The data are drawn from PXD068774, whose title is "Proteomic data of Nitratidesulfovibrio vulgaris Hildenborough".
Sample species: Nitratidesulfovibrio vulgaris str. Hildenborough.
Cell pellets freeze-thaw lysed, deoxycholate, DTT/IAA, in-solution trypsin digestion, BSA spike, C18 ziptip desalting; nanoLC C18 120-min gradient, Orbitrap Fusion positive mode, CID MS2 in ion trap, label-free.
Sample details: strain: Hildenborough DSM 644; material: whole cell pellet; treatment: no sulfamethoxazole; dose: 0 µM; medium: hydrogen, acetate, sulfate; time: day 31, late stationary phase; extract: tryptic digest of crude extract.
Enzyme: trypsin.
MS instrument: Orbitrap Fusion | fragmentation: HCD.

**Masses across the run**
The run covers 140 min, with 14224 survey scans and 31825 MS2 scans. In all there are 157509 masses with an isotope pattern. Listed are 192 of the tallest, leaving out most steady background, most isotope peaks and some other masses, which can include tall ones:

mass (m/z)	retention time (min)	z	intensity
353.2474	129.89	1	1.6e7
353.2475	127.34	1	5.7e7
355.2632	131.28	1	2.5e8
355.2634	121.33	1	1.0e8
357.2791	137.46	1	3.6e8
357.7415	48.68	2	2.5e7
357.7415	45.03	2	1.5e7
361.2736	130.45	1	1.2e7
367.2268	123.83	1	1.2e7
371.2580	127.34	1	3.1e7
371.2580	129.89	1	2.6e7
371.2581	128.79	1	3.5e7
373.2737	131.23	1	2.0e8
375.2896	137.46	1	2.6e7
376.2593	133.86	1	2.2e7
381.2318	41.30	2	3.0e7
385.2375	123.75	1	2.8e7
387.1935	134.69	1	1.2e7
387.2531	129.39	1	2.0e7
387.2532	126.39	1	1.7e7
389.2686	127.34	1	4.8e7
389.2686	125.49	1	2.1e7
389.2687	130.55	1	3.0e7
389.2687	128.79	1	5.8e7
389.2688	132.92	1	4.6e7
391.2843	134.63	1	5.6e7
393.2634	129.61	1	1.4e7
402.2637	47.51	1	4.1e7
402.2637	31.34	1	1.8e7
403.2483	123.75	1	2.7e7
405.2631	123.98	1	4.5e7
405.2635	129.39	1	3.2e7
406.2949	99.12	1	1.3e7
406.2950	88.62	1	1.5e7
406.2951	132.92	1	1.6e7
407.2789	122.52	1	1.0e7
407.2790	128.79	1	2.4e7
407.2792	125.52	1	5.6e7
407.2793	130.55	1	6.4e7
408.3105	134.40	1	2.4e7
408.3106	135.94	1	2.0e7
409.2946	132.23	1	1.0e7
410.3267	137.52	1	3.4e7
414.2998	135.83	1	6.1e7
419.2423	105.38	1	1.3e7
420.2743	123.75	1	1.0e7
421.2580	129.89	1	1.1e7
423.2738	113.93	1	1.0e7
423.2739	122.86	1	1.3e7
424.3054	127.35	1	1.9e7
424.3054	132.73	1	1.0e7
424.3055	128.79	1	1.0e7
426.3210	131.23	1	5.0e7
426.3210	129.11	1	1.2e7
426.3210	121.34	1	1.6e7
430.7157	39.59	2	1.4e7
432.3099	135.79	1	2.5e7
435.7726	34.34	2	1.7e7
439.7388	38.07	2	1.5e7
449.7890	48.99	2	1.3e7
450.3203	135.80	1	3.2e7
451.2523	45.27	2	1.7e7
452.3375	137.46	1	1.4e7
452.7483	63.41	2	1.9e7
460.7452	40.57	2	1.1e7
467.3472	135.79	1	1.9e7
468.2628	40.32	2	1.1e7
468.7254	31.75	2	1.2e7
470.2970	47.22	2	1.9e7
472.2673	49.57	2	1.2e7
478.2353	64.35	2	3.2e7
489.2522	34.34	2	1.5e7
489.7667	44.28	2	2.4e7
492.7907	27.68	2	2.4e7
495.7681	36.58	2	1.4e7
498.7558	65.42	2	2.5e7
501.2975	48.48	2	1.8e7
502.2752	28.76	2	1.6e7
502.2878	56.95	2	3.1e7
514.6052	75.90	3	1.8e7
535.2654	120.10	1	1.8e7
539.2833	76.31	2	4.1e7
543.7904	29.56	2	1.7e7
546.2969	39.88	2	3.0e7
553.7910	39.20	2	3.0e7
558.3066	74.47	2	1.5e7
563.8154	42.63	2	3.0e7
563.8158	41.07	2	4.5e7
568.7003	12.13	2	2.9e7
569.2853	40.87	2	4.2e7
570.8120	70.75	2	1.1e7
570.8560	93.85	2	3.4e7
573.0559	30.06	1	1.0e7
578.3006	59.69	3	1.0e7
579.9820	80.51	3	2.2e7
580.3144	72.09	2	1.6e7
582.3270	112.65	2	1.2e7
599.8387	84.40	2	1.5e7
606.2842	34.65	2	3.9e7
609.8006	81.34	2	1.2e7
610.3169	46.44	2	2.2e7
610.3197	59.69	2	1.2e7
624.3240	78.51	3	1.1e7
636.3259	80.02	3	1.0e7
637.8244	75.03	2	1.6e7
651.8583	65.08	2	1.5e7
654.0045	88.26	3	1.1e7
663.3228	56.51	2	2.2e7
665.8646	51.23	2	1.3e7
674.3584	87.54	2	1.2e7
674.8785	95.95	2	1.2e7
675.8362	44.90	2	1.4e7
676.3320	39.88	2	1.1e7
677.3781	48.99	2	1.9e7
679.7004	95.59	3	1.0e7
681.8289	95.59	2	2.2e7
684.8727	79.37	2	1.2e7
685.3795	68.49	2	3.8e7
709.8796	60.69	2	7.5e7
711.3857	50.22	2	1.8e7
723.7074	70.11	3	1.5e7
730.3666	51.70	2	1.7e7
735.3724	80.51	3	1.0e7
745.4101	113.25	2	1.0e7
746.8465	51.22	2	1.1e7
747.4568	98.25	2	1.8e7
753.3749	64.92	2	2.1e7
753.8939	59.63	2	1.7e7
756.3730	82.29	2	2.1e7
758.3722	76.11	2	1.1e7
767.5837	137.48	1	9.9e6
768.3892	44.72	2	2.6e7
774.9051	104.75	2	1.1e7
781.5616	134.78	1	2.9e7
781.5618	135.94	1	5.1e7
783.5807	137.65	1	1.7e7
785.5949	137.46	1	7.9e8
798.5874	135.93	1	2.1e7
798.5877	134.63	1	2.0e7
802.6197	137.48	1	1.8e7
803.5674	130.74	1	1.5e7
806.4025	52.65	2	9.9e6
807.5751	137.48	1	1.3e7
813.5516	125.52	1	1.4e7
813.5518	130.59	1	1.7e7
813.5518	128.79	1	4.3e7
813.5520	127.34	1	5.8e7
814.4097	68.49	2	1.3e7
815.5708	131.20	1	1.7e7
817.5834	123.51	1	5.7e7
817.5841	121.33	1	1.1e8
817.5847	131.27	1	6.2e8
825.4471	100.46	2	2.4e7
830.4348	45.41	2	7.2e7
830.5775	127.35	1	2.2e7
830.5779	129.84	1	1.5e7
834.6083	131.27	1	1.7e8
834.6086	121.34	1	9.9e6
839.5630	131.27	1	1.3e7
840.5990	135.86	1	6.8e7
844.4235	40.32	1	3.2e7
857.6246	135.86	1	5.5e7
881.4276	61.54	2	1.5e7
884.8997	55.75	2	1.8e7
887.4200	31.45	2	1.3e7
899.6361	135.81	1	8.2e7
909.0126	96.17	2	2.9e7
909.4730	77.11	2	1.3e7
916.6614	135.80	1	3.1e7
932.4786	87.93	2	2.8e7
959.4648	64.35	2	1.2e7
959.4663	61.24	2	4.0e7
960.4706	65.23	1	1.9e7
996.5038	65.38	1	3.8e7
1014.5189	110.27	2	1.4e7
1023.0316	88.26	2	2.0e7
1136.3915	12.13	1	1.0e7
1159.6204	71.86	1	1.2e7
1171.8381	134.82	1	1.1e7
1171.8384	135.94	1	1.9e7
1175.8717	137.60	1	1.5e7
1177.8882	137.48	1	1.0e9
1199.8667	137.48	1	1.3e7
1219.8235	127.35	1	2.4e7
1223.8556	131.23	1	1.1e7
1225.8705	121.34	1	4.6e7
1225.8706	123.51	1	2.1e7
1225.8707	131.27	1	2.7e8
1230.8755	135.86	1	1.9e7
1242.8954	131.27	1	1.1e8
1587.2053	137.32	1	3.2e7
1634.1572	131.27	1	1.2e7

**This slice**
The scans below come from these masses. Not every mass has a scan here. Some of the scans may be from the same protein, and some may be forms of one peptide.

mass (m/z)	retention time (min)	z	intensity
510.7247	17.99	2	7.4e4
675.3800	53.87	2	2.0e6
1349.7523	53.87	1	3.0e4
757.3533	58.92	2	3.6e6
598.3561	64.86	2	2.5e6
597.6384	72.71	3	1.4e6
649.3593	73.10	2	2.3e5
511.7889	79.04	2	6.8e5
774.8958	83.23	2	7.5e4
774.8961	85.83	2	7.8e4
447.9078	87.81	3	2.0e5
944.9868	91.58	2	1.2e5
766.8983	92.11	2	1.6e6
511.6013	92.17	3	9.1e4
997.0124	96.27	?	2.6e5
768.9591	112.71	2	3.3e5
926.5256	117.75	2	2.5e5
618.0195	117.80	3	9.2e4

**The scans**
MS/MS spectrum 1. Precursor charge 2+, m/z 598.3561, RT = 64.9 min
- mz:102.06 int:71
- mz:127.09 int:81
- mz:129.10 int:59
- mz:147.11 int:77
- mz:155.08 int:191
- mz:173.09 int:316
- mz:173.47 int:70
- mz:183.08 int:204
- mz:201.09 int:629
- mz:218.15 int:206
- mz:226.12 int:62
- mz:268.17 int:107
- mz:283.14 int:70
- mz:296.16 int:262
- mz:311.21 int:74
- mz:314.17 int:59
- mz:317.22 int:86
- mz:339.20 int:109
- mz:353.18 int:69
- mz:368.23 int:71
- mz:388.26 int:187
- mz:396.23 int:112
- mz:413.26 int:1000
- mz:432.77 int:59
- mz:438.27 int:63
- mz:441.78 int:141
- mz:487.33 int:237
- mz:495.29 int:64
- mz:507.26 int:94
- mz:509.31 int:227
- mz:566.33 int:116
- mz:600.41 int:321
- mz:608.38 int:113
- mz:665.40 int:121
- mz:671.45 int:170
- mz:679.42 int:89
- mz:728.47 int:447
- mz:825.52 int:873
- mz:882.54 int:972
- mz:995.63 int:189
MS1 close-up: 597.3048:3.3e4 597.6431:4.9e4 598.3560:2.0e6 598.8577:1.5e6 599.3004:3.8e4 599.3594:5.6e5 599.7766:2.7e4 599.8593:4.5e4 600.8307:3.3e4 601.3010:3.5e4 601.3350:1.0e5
Interpreted peaks:
- 413.26: y9++
- 882.54: y10+
- 825.52: y9+
- 201.09: b2+
- 728.47: y8+
- 600.41: y6+
- 173.09: a2+
- 296.16: b3-H2O+
- 487.33: y5+
- 509.31: internal PGAIVA
- 218.15: y2+
- 183.08: b2-H2O+
- 155.08: internal GP
- 995.63: y11+
- 388.26: y4+
- 671.45: y7+
- 441.78: y10++
- 339.20: internal ALGP
- 268.17: internal LGP
- 507.26: b6-H2O+
- 317.22: y3+
- 127.09: internal GP-CO
- 147.11: y1+
- 102.06: a1+
- 283.14: internal GPGA
- 353.18: b4-H2O+
- 438.27: internal PGAIV
- 226.12: internal PGA
- 314.17: b3+
- 129.10: y1-H2O+
Suggested sequence: EALGPGAIVAVAK
Certainty: near certain, 99%
From: Elongation factor G (DVU_0881, Q72DP8)

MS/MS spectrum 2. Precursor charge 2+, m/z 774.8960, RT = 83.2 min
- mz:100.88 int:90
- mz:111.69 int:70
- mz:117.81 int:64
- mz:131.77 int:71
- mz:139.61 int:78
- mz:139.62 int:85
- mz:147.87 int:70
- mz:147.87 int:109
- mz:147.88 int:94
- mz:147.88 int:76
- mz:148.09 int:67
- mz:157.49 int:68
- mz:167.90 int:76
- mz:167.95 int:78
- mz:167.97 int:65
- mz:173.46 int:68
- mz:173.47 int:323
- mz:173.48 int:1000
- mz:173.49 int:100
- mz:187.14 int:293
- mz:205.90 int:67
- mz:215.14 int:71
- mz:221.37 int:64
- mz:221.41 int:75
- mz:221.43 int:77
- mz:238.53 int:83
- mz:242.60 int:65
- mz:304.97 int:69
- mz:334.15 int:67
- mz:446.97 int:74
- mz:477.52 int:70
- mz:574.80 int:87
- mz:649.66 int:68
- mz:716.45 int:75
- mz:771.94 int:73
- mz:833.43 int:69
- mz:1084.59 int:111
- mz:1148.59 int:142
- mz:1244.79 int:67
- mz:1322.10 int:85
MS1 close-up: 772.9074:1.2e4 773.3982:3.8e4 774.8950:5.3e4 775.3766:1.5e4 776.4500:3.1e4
Interpreted peaks:
- 187.14: a2+
- 1148.59: y10+
- 1084.59: y10-CH4SO+
- 574.80: y10++
- 215.14: b2+
- 833.43: y7+
Suggested sequence: TLADPFAGQLNM[Oxidation]VR
Certainty: toss-up, 60%
From: Elongation factor G (DVU_0881, Q72DP8), if the peptide is right

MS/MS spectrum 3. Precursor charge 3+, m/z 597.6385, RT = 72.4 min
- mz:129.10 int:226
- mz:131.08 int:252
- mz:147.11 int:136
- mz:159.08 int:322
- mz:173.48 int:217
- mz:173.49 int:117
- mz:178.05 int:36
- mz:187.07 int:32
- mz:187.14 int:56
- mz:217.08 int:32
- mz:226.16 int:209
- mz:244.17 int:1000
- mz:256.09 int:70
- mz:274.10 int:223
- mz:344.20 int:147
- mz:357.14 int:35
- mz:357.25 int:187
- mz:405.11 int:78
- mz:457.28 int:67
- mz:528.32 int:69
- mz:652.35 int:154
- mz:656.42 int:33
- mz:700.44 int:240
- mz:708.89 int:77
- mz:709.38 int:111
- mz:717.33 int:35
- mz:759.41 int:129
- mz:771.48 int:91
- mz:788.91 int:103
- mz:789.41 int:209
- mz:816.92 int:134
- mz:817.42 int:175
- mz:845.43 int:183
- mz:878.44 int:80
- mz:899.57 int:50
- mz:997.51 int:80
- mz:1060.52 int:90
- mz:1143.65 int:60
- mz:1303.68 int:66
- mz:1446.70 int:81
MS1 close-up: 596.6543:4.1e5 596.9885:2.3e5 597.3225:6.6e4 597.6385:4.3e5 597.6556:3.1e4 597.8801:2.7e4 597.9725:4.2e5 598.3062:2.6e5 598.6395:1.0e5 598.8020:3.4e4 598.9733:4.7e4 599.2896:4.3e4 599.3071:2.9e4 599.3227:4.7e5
Interpreted peaks:
- 244.17: y2+
- 159.08: b2+
- 131.08: a2+
- 700.44: y6+
- 129.10: y1-H2O+
- 274.10: b3+
- 226.16: y2-H2O+
- 357.25: y3+
- 845.43: y15++
- 817.42: y14++ isotope
- 652.35: y11++
- 344.20: internal PFV
- 147.11: y1+
- 816.92: y14++
- 759.41: y13++
- 709.38: y12++ isotope
- 771.48: y7+
- 405.11: internal C[Carbamidomethyl]DE
- 708.89: y12++
- 256.09: b3-H2O+
- 457.28: internal PFVL
- 1303.68: y11+
- 1143.65: y10+
- 899.57: y8+
- 357.14: b4-H2O+
- 217.08: internal DT
Suggested sequence: TGDTLC[Carbamidomethyl]DEKAPFVLPK
Certainty: near certain, 99%
From: Elongation factor G (DVU_0881, Q72DP8)

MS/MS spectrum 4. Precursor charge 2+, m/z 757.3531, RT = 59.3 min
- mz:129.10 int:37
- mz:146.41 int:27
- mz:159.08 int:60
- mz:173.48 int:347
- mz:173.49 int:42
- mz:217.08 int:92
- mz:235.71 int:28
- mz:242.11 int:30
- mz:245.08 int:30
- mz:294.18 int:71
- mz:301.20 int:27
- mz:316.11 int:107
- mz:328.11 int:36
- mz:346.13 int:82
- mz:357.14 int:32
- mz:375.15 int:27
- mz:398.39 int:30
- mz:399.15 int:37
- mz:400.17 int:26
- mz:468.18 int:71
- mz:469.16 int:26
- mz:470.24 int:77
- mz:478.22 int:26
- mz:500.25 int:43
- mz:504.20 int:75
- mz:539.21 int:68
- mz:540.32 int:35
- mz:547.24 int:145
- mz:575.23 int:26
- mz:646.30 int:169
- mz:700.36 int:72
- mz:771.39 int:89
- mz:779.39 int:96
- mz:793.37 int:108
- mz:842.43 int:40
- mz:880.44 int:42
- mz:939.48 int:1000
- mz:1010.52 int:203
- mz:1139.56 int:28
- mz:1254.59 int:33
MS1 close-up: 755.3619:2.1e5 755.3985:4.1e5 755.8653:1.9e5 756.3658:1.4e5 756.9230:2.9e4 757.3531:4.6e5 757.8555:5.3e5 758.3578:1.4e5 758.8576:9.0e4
Interpreted peaks:
- 939.48: y8+
- 1010.52: y9+
- 646.30: internal PAAC[Carbamidomethyl]FV
- 547.24: a6+
- 316.11: internal DEA
- 217.08: internal TD
- 771.39: y6+
- 346.13: internal TDE
- 470.24: y8++
- 504.20: b5+
- 700.36: y5+
- 294.18: y2+
- 159.08: b2+
- 842.43: y7+
- 129.10: y1-H2O+
- 328.11: internal TDE-H2O
- 540.32: y4+
- 1254.59: y11+
- 357.14: b4-H2O+
- 242.11: b3-H2O+
- 245.08: internal DE
- 1139.56: y10+
- 375.15: b4+
- 575.23: b6+
- 400.17: internal PAAC[Carbamidomethyl]
- 478.22: internal AC[Carbamidomethyl]FV
Suggested sequence: ASTDEAPAAC[Carbamidomethyl]FVFK
Certainty: near certain, 99%
From: Elongation factor G (DVU_0881, Q72DP8)

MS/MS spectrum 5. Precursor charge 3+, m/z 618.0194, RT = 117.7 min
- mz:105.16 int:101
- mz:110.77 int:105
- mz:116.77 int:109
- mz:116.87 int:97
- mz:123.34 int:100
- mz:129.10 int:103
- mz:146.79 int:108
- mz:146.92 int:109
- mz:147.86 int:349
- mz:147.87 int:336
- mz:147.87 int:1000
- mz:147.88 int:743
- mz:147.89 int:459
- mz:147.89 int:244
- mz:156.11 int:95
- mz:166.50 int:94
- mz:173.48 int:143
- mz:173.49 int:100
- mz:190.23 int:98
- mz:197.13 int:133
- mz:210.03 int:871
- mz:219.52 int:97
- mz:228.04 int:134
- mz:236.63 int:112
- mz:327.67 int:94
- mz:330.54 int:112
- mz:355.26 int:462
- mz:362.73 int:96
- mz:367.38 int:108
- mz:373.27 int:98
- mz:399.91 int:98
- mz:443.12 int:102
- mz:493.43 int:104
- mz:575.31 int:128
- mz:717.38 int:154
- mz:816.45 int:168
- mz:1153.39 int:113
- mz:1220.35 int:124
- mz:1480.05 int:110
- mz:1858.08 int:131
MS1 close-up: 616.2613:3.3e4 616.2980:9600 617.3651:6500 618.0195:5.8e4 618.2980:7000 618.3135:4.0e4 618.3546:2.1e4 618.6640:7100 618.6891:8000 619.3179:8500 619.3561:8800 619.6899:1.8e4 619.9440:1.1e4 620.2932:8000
Interpreted peaks:
- 816.45: y8+
- 717.38: y7+
- 575.31: y5+
- 129.10: a2+
Suggested sequence: GVLSGDLVPVVVAAALEDK
Certainty: toss-up, 60%
From: Elongation factor G (DVU_0881, Q72DP8), if the peptide is right

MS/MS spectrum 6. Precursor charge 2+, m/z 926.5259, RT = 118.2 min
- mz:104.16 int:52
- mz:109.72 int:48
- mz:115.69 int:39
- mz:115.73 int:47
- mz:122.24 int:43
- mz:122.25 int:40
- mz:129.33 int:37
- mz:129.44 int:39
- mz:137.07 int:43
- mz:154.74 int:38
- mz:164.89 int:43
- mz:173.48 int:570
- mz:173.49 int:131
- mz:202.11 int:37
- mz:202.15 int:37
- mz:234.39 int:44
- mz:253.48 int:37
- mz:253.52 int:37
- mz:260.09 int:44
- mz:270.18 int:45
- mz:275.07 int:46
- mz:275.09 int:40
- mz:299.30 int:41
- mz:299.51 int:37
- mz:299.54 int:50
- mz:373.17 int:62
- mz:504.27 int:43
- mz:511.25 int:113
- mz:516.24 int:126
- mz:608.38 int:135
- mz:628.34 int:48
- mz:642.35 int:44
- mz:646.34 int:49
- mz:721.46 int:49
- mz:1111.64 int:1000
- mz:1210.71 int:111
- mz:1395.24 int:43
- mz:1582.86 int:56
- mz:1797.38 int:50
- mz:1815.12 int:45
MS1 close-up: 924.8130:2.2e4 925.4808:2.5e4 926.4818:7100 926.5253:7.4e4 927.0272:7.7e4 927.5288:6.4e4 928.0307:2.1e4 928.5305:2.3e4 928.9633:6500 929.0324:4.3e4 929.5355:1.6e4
Interpreted peaks:
- 1111.64: y11+
- 511.25: b6-H2O+
- 1210.71: y12+
- 373.17: y3-H2O+
- 1582.86: y16+
- 646.34: y6+
- 628.34: y6-H2O+
- 270.18: b3+
- 642.35: b7+
- 260.09: internal SGD
- 504.27: y4+
Suggested sequence: GVLSGDLVPVVVAAALEDK
Certainty: very likely, 90%
From: Elongation factor G (DVU_0881, Q72DP8)

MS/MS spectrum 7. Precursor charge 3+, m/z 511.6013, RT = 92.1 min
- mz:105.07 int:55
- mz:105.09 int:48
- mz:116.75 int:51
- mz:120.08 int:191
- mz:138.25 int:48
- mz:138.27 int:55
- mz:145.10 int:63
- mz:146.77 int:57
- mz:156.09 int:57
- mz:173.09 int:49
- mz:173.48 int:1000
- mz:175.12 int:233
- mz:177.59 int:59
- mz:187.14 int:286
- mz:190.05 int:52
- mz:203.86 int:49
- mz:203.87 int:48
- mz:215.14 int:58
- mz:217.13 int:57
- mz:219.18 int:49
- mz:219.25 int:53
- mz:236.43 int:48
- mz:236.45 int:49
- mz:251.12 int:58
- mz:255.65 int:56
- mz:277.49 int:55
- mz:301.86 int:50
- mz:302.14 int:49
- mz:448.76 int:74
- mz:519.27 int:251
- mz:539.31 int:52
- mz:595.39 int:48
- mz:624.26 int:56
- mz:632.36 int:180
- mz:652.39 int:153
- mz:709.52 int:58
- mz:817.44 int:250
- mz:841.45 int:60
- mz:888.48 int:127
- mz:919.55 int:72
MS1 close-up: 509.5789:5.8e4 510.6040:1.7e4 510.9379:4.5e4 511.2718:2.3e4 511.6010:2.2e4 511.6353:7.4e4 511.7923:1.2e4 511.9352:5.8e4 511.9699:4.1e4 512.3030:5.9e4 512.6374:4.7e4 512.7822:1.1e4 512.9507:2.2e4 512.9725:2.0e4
Interpreted peaks:
- 187.14: a2+
- 519.27: y4+
- 817.44: y7+
- 175.12: y1+
- 120.08: imm(F)
- 632.36: y5+
- 888.48: y8+
- 215.14: b2+
Suggested sequence: TLADPFAGQLNMVR
Certainty: very likely, 90%
From: Elongation factor G (DVU_0881, Q72DP8)

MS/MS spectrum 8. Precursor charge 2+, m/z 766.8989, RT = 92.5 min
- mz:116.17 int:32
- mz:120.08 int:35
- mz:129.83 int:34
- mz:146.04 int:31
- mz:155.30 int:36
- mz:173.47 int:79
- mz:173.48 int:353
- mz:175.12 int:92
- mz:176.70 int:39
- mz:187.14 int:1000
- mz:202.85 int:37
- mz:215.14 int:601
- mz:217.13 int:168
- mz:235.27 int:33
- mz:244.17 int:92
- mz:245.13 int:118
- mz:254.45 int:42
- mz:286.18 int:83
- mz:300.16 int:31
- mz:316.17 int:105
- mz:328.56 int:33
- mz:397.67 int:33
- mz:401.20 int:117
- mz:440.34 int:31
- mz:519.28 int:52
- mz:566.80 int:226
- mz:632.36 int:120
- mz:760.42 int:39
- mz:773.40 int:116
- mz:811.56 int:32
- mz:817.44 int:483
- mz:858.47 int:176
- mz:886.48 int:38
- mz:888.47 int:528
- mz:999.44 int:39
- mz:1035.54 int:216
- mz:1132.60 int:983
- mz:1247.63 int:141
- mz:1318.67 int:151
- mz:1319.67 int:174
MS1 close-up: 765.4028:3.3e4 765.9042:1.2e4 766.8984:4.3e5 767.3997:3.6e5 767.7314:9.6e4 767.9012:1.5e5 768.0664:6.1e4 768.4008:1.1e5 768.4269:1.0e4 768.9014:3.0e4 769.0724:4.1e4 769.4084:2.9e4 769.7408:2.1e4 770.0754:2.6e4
The same neutral mass as scan 7, in a different charge state and at about the same time. Shared peaks include that scan's b2+, y1+, y4+, y5+, y7+ and y8+.
Interpreted peaks:
- 187.14: a2+
- 1132.60: y10+
- 215.14: b2+
- 888.47: y8+
- 817.44: y7+
- 566.80: y10++
- 1035.54: y9+
- 1319.67: y12+ isotope
- 217.13: internal PF-CO
- 1318.67: y12+
- 1247.63: y11+
- 632.36: y5+
- 245.13: internal PF
- 401.20: b4+
- 316.17: internal PFA
- 175.12: y1+
- 286.18: b3+
- 519.28: y4+
- 760.42: y6+
- 120.08: imm(F)
- 300.16: internal LAD
Suggested sequence: TLADPFAGQLNMVR
Certainty: near certain, 99%
From: Elongation factor G (DVU_0881, Q72DP8)

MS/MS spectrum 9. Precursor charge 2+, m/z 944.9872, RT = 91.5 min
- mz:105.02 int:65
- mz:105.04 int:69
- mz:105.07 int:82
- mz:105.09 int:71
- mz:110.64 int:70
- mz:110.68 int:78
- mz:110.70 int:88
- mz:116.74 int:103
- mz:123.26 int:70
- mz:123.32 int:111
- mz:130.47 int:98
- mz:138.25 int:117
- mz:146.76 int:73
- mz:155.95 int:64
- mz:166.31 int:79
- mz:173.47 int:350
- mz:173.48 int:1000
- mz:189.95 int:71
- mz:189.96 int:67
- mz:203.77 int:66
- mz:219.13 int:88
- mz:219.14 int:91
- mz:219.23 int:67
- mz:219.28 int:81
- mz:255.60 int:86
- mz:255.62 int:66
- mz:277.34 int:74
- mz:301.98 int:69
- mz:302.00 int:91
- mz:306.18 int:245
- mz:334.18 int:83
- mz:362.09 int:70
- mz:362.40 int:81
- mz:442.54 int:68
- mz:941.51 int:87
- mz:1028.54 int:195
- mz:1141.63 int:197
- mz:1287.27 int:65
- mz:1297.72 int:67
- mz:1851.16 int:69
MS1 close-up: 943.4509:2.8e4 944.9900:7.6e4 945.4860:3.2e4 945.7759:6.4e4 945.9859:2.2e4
Interpreted peaks:
- 306.18: a2+
- 1141.63: y11+
- 1028.54: y10+
- 941.51: y9+
- 334.18: b2+
- 1297.72: y13+
Suggested sequence: [Carbamidomethyl]-YLEEGVLSPDELAAGLR
Certainty: toss-up, 40%
From: Elongation factor G (DVU_0881, Q72DP8), if the peptide is right

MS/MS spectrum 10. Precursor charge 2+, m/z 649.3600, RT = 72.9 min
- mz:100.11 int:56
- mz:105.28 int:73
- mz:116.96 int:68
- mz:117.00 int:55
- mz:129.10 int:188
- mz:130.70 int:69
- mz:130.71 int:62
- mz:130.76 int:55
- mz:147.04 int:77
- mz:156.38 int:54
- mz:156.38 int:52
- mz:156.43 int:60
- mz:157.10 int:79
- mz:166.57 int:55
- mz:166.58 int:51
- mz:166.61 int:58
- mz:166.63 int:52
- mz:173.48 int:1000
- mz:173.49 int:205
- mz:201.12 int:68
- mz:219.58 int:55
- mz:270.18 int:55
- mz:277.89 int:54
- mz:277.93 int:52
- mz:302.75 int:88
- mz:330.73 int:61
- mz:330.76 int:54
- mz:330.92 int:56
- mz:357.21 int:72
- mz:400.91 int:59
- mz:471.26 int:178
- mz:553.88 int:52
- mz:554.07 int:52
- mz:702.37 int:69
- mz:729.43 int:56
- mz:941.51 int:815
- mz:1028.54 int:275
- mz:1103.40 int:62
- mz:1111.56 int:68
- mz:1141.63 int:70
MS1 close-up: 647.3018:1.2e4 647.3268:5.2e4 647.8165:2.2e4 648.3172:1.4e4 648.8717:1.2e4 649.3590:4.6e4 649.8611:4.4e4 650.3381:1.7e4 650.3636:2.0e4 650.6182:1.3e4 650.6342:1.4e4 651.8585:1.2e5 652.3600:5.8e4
Interpreted peaks:
- 941.51: y9+
- 1028.54: y10+
- 129.10: a2+
- 471.26: y9++
- 157.10: b2+
- 357.21: b4+
- 1141.63: y11+
- 729.43: y7+
- 270.18: b3+
Suggested sequence: GVLSPDELAAGLR
Certainty: likely, 75%
From: Elongation factor G (DVU_0881, Q72DP8), if the peptide is right

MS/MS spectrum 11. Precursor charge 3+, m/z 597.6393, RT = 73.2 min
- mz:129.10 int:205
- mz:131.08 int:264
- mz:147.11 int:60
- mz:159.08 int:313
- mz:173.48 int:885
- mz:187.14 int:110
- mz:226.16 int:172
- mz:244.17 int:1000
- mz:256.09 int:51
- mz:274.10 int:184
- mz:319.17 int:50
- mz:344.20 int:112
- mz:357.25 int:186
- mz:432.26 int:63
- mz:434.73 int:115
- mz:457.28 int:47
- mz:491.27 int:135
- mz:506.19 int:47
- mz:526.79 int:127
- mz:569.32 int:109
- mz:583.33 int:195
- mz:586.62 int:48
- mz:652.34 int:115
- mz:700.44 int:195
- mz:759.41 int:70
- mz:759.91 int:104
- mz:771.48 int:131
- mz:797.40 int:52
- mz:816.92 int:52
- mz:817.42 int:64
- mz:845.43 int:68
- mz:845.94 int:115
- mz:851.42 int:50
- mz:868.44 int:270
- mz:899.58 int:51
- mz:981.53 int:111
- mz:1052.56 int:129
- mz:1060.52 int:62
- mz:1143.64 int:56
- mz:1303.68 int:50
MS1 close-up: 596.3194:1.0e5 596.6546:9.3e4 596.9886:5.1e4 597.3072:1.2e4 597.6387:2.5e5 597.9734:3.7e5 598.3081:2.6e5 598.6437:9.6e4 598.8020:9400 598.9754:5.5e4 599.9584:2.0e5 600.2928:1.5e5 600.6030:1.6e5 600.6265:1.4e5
Same precursor as scan 3. The peaks in common include that scan's y7+, y8+, y10+, y11+, y11++, y13++, y14++ and y15++.
Interpreted peaks:
- 244.17: y2+
- 159.08: b2+
- 131.08: a2+
- 129.10: y1-H2O+
- 700.44: y6+
- 357.25: y3+
- 274.10: b3+
- 226.16: y2-H2O+
- 771.48: y7+
- 845.94: y15++ isotope
- 652.34: y11++
- 344.20: internal PFV
- 759.91: y13++ isotope
- 759.41: y13++
- 845.43: y15++
- 817.42: y14++ isotope
- 147.11: y1+
- 1143.64: y10+
- 816.92: y14++
- 256.09: b3-H2O+
- 899.58: y8+
- 1303.68: y11+
- 457.28: internal PFVL
Suggested sequence: TGDTLC[Carbamidomethyl]DEKAPFVLPK
Certainty: near certain, 99%
From: Elongation factor G (DVU_0881, Q72DP8)

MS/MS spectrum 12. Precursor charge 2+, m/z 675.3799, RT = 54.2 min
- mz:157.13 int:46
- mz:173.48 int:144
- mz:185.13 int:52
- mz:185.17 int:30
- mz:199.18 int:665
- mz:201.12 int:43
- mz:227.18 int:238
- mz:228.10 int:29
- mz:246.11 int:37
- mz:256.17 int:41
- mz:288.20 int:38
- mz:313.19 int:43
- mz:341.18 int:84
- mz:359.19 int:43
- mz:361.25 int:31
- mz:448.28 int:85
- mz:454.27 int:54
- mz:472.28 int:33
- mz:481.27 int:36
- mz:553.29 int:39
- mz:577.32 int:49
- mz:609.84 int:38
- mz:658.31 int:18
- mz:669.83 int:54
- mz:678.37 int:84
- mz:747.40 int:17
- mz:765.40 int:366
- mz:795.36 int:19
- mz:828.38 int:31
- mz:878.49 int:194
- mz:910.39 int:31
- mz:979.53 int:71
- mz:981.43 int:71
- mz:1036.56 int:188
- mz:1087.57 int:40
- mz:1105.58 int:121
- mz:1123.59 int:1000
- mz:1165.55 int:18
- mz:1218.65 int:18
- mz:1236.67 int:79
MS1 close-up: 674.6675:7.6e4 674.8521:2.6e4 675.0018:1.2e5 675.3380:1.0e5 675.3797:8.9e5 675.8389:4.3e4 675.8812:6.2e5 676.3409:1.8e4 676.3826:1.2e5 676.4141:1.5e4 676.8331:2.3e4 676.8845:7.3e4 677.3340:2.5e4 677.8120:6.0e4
Interpreted peaks:
- 1123.59: y11+
- 199.18: a2+
- 765.40: y7+
- 227.18: b2+
- 878.49: y8+
- 1036.56: y10+
- 1105.58: y11-H2O+
- 448.28: y4+
- 678.37: y6+
- 1236.67: y12+
- 979.53: y9+
- 454.27: b5-H2O+
- 577.32: y5+
- 359.19: internal LSGT
- 201.12: internal LS
- 553.29: y11-H2O++
- 609.84: y12-H2O++
- 246.11: internal SGT
- 481.27: y9-H2O++
- 472.28: b5+
- 361.25: y3+
- 228.10: internal SGT-H2O
- 1218.65: y12-H2O+
- 747.40: y7-H2O+
Suggested sequence: ILSGTISTESTLK
Certainty: near certain, 99%
From: Elongation factor G (DVU_0881, Q72DP8)

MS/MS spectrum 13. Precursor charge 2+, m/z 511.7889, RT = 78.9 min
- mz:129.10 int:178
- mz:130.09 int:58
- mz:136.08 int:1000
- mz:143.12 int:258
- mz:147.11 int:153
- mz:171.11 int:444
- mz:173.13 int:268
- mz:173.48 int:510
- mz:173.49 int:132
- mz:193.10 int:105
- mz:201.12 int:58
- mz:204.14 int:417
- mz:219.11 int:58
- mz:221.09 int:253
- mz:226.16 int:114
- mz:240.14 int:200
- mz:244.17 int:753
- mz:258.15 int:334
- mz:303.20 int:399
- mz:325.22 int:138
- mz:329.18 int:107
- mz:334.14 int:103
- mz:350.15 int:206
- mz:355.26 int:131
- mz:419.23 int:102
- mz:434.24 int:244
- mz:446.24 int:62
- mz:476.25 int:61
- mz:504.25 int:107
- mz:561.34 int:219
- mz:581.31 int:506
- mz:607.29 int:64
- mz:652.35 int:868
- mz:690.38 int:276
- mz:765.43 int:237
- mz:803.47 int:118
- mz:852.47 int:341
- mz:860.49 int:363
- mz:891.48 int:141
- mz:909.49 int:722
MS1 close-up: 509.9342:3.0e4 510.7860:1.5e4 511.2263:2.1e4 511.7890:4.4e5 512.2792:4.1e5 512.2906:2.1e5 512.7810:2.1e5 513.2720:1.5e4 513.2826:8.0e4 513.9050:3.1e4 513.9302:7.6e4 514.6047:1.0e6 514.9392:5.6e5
Interpreted peaks:
- 652.35: y6+
- 909.49: y9+
- 581.31: y5+
- 171.11: b2+
- 204.14: y2+
- 303.20: y3+
- 852.47: y8+
- 258.15: b3+
- 173.13: internal SL-CO
- 143.12: a2+
- 434.24: y4+
- 765.43: y7+
- 350.15: internal AFM
- 240.14: b3-H2O+
- 129.10: y1-H2O+
- 147.11: y1+
- 891.48: y9-H2O+
- 329.18: internal GSLA
- 419.23: internal SLAF
- 446.24: y9-H2O++
- 201.12: internal SL
- 219.11: internal AF
- 130.09: y1-NH3+
Suggested sequence: LGSLAFMVGK
Certainty: near certain, 99%
From: Elongation factor G (DVU_0881, Q72DP8)
Probable co-eluting peptide: YGLEGFIPK, charge 2, m/z 512.28; its peaks: b2+ 221.09, y2+ 244.17, y5+ 561.34, y6+ 690.38, y7+ 803.47, y8+ 860.49

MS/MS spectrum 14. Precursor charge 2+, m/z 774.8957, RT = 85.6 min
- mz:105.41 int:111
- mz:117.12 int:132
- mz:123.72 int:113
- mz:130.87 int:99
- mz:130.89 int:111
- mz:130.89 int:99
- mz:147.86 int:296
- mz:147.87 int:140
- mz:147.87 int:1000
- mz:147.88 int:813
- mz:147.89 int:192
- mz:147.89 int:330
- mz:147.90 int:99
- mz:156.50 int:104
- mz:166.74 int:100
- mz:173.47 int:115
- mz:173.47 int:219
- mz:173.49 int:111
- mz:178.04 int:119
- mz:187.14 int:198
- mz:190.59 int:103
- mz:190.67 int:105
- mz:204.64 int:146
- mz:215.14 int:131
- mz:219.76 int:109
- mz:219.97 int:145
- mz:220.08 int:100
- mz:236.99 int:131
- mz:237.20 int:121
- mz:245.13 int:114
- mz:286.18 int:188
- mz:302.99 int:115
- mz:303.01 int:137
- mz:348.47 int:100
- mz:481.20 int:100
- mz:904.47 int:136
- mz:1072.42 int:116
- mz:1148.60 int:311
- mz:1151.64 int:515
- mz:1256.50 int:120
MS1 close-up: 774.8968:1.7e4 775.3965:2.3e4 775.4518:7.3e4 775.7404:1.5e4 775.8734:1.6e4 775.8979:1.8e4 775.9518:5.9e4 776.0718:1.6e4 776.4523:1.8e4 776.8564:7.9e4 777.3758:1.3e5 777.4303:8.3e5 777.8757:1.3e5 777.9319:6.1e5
Relative to scan 8, this peptide measures about 15.99 Da heavier. Recurring here: that scan's b2+ and b3+. Moved by the same mass: that scan's y8+ to 904.47, y10+ to 1148.60.
Interpreted peaks:
- 1148.60: y10+
- 187.14: a2+
- 286.18: b3+
- 904.47: y8+
- 215.14: b2+
Suggested sequence: TLADPFAGQLNM[Oxidation]VR
Certainty: very likely, 90%
From: Elongation factor G (DVU_0881, Q72DP8)

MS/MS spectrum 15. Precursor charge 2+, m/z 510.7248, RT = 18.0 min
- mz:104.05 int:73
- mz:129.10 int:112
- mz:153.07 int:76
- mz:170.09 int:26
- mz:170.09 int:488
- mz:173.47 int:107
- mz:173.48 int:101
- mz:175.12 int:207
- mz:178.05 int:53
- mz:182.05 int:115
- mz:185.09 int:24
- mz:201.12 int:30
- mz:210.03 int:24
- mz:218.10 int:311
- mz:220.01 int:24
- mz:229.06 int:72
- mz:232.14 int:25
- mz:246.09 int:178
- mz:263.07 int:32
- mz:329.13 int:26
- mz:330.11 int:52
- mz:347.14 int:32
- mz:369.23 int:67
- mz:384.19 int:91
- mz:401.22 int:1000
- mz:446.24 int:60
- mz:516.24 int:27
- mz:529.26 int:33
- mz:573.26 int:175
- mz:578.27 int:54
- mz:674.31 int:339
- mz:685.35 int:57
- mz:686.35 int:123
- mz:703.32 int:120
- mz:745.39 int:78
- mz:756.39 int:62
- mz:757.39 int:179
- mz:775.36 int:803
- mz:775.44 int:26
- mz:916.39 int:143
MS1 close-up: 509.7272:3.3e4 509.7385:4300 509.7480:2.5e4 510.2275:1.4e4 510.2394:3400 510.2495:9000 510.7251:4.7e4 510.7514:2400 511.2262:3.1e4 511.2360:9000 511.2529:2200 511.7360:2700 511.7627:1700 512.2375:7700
Interpreted peaks:
- 401.22: y3+
- 775.36: y7+
- 674.31: y6+
- 218.10: a2+
- 175.12: y1+
- 246.09: b2+
- 573.26: y5+
- 384.19: y3-NH3+
- 104.05: imm(M)
- 229.06: b2-NH3+
- 330.11: b3-NH3+
- 347.14: b3+
- 516.24: y4+
- 329.13: b3-H2O+
Suggested sequence: NMTTGDPER
Certainty: near certain, 99%
From: Elongation factor G (DVU_0881, Q72DP8)

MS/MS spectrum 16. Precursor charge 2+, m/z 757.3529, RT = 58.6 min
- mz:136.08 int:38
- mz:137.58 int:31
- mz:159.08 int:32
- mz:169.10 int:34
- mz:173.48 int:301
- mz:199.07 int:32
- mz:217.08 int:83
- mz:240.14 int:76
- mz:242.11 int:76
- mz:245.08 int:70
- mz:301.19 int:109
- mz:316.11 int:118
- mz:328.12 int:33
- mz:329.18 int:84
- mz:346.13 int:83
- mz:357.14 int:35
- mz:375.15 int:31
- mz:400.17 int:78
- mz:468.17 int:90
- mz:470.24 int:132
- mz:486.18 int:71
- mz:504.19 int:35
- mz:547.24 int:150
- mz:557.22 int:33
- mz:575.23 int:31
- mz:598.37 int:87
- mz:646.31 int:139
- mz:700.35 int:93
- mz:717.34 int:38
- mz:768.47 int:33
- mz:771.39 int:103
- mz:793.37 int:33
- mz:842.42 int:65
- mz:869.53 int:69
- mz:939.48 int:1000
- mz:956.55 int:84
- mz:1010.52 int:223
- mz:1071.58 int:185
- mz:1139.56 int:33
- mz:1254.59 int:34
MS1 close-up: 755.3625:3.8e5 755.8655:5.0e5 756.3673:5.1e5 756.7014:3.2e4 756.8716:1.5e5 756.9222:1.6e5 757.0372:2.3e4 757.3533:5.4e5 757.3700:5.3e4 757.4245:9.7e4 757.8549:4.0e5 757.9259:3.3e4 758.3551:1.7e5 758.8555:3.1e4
Same precursor as scan 4. Shared peaks include scan 4's y5+, y6+, y7+, y8+, y8++, y9+, y10+ and y11+.
Interpreted peaks:
- 939.48: y8+
- 1010.52: y9+
- 547.24: a6+
- 646.31: internal PAAC[Carbamidomethyl]FV
- 470.24: y8++
- 316.11: internal DEA
- 771.39: y6+
- 700.35: y5+
- 346.13: internal TDE
- 217.08: internal TD
- 400.17: internal PAAC[Carbamidomethyl]
- 242.11: b3-H2O+
- 240.14: internal APA
- 486.18: b5-H2O+
- 245.08: internal DE
- 842.42: y7+
- 357.14: b4-H2O+
- 504.19: b5+
- 169.10: internal AP
- 1254.59: y11+
- 1139.56: y10+
- 328.12: internal TDE-H2O
- 557.22: b6-H2O+
- 159.08: b2+
- 199.07: internal TD-H2O
- 375.15: b4+
- 575.23: b6+
Suggested sequence: ASTDEAPAAC[Carbamidomethyl]FVFK
Certainty: near certain, 99%
From: Elongation factor G (DVU_0881, Q72DP8)

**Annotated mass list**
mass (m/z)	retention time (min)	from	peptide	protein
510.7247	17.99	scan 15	NMTTGDPER	Elongation factor G (Q72DP8)
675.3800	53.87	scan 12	ILSGTISTESTLK	Elongation factor G (Q72DP8)
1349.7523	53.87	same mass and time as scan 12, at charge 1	ILSGTISTESTLK	Elongation factor G (Q72DP8)
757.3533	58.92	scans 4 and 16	ASTDEAPAAC[Carbamidomethyl]FVFK	Elongation factor G (Q72DP8)
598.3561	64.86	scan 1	EALGPGAIVAVAK	Elongation factor G (Q72DP8)
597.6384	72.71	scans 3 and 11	TGDTLC[Carbamidomethyl]DEKAPFVLPK	Elongation factor G (Q72DP8)
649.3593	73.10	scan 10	GVLSPDELAAGLR (uncertain)	Elongation factor G (Q72DP8), if the peptide is right
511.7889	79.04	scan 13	LGSLAFMVGK	Elongation factor G (Q72DP8)
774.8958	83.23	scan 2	TLADPFAGQLNM[Oxidation]VR (uncertain)	Elongation factor G (Q72DP8), if the peptide is right
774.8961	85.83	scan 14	TLADPFAGQLNM[Oxidation]VR	Elongation factor G (Q72DP8)
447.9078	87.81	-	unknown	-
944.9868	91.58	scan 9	[Carbamidomethyl]-YLEEGVLSPDELAAGLR (only a guess)	Elongation factor G (Q72DP8), if the peptide is right
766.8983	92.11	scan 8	TLADPFAGQLNMVR	Elongation factor G (Q72DP8)
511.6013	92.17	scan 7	TLADPFAGQLNMVR	Elongation factor G (Q72DP8)
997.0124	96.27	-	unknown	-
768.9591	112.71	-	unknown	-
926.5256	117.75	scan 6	GVLSGDLVPVVVAAALEDK	Elongation factor G (Q72DP8)
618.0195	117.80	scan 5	GVLSGDLVPVVVAAALEDK (uncertain)	Elongation factor G (Q72DP8), if the peptide is right

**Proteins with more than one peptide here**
- Scans 1, 3, 4, 6, 7, 8, 11, 12, 13, 14, 15 and 16: 8 peptides of Elongation factor G (DVU_0881, Q72DP8). These scans cover residues 243-261, 292-351, 358-370 and 376-391 of its 688 residues. Scans 2, 5, 9 and 10 may belong here too.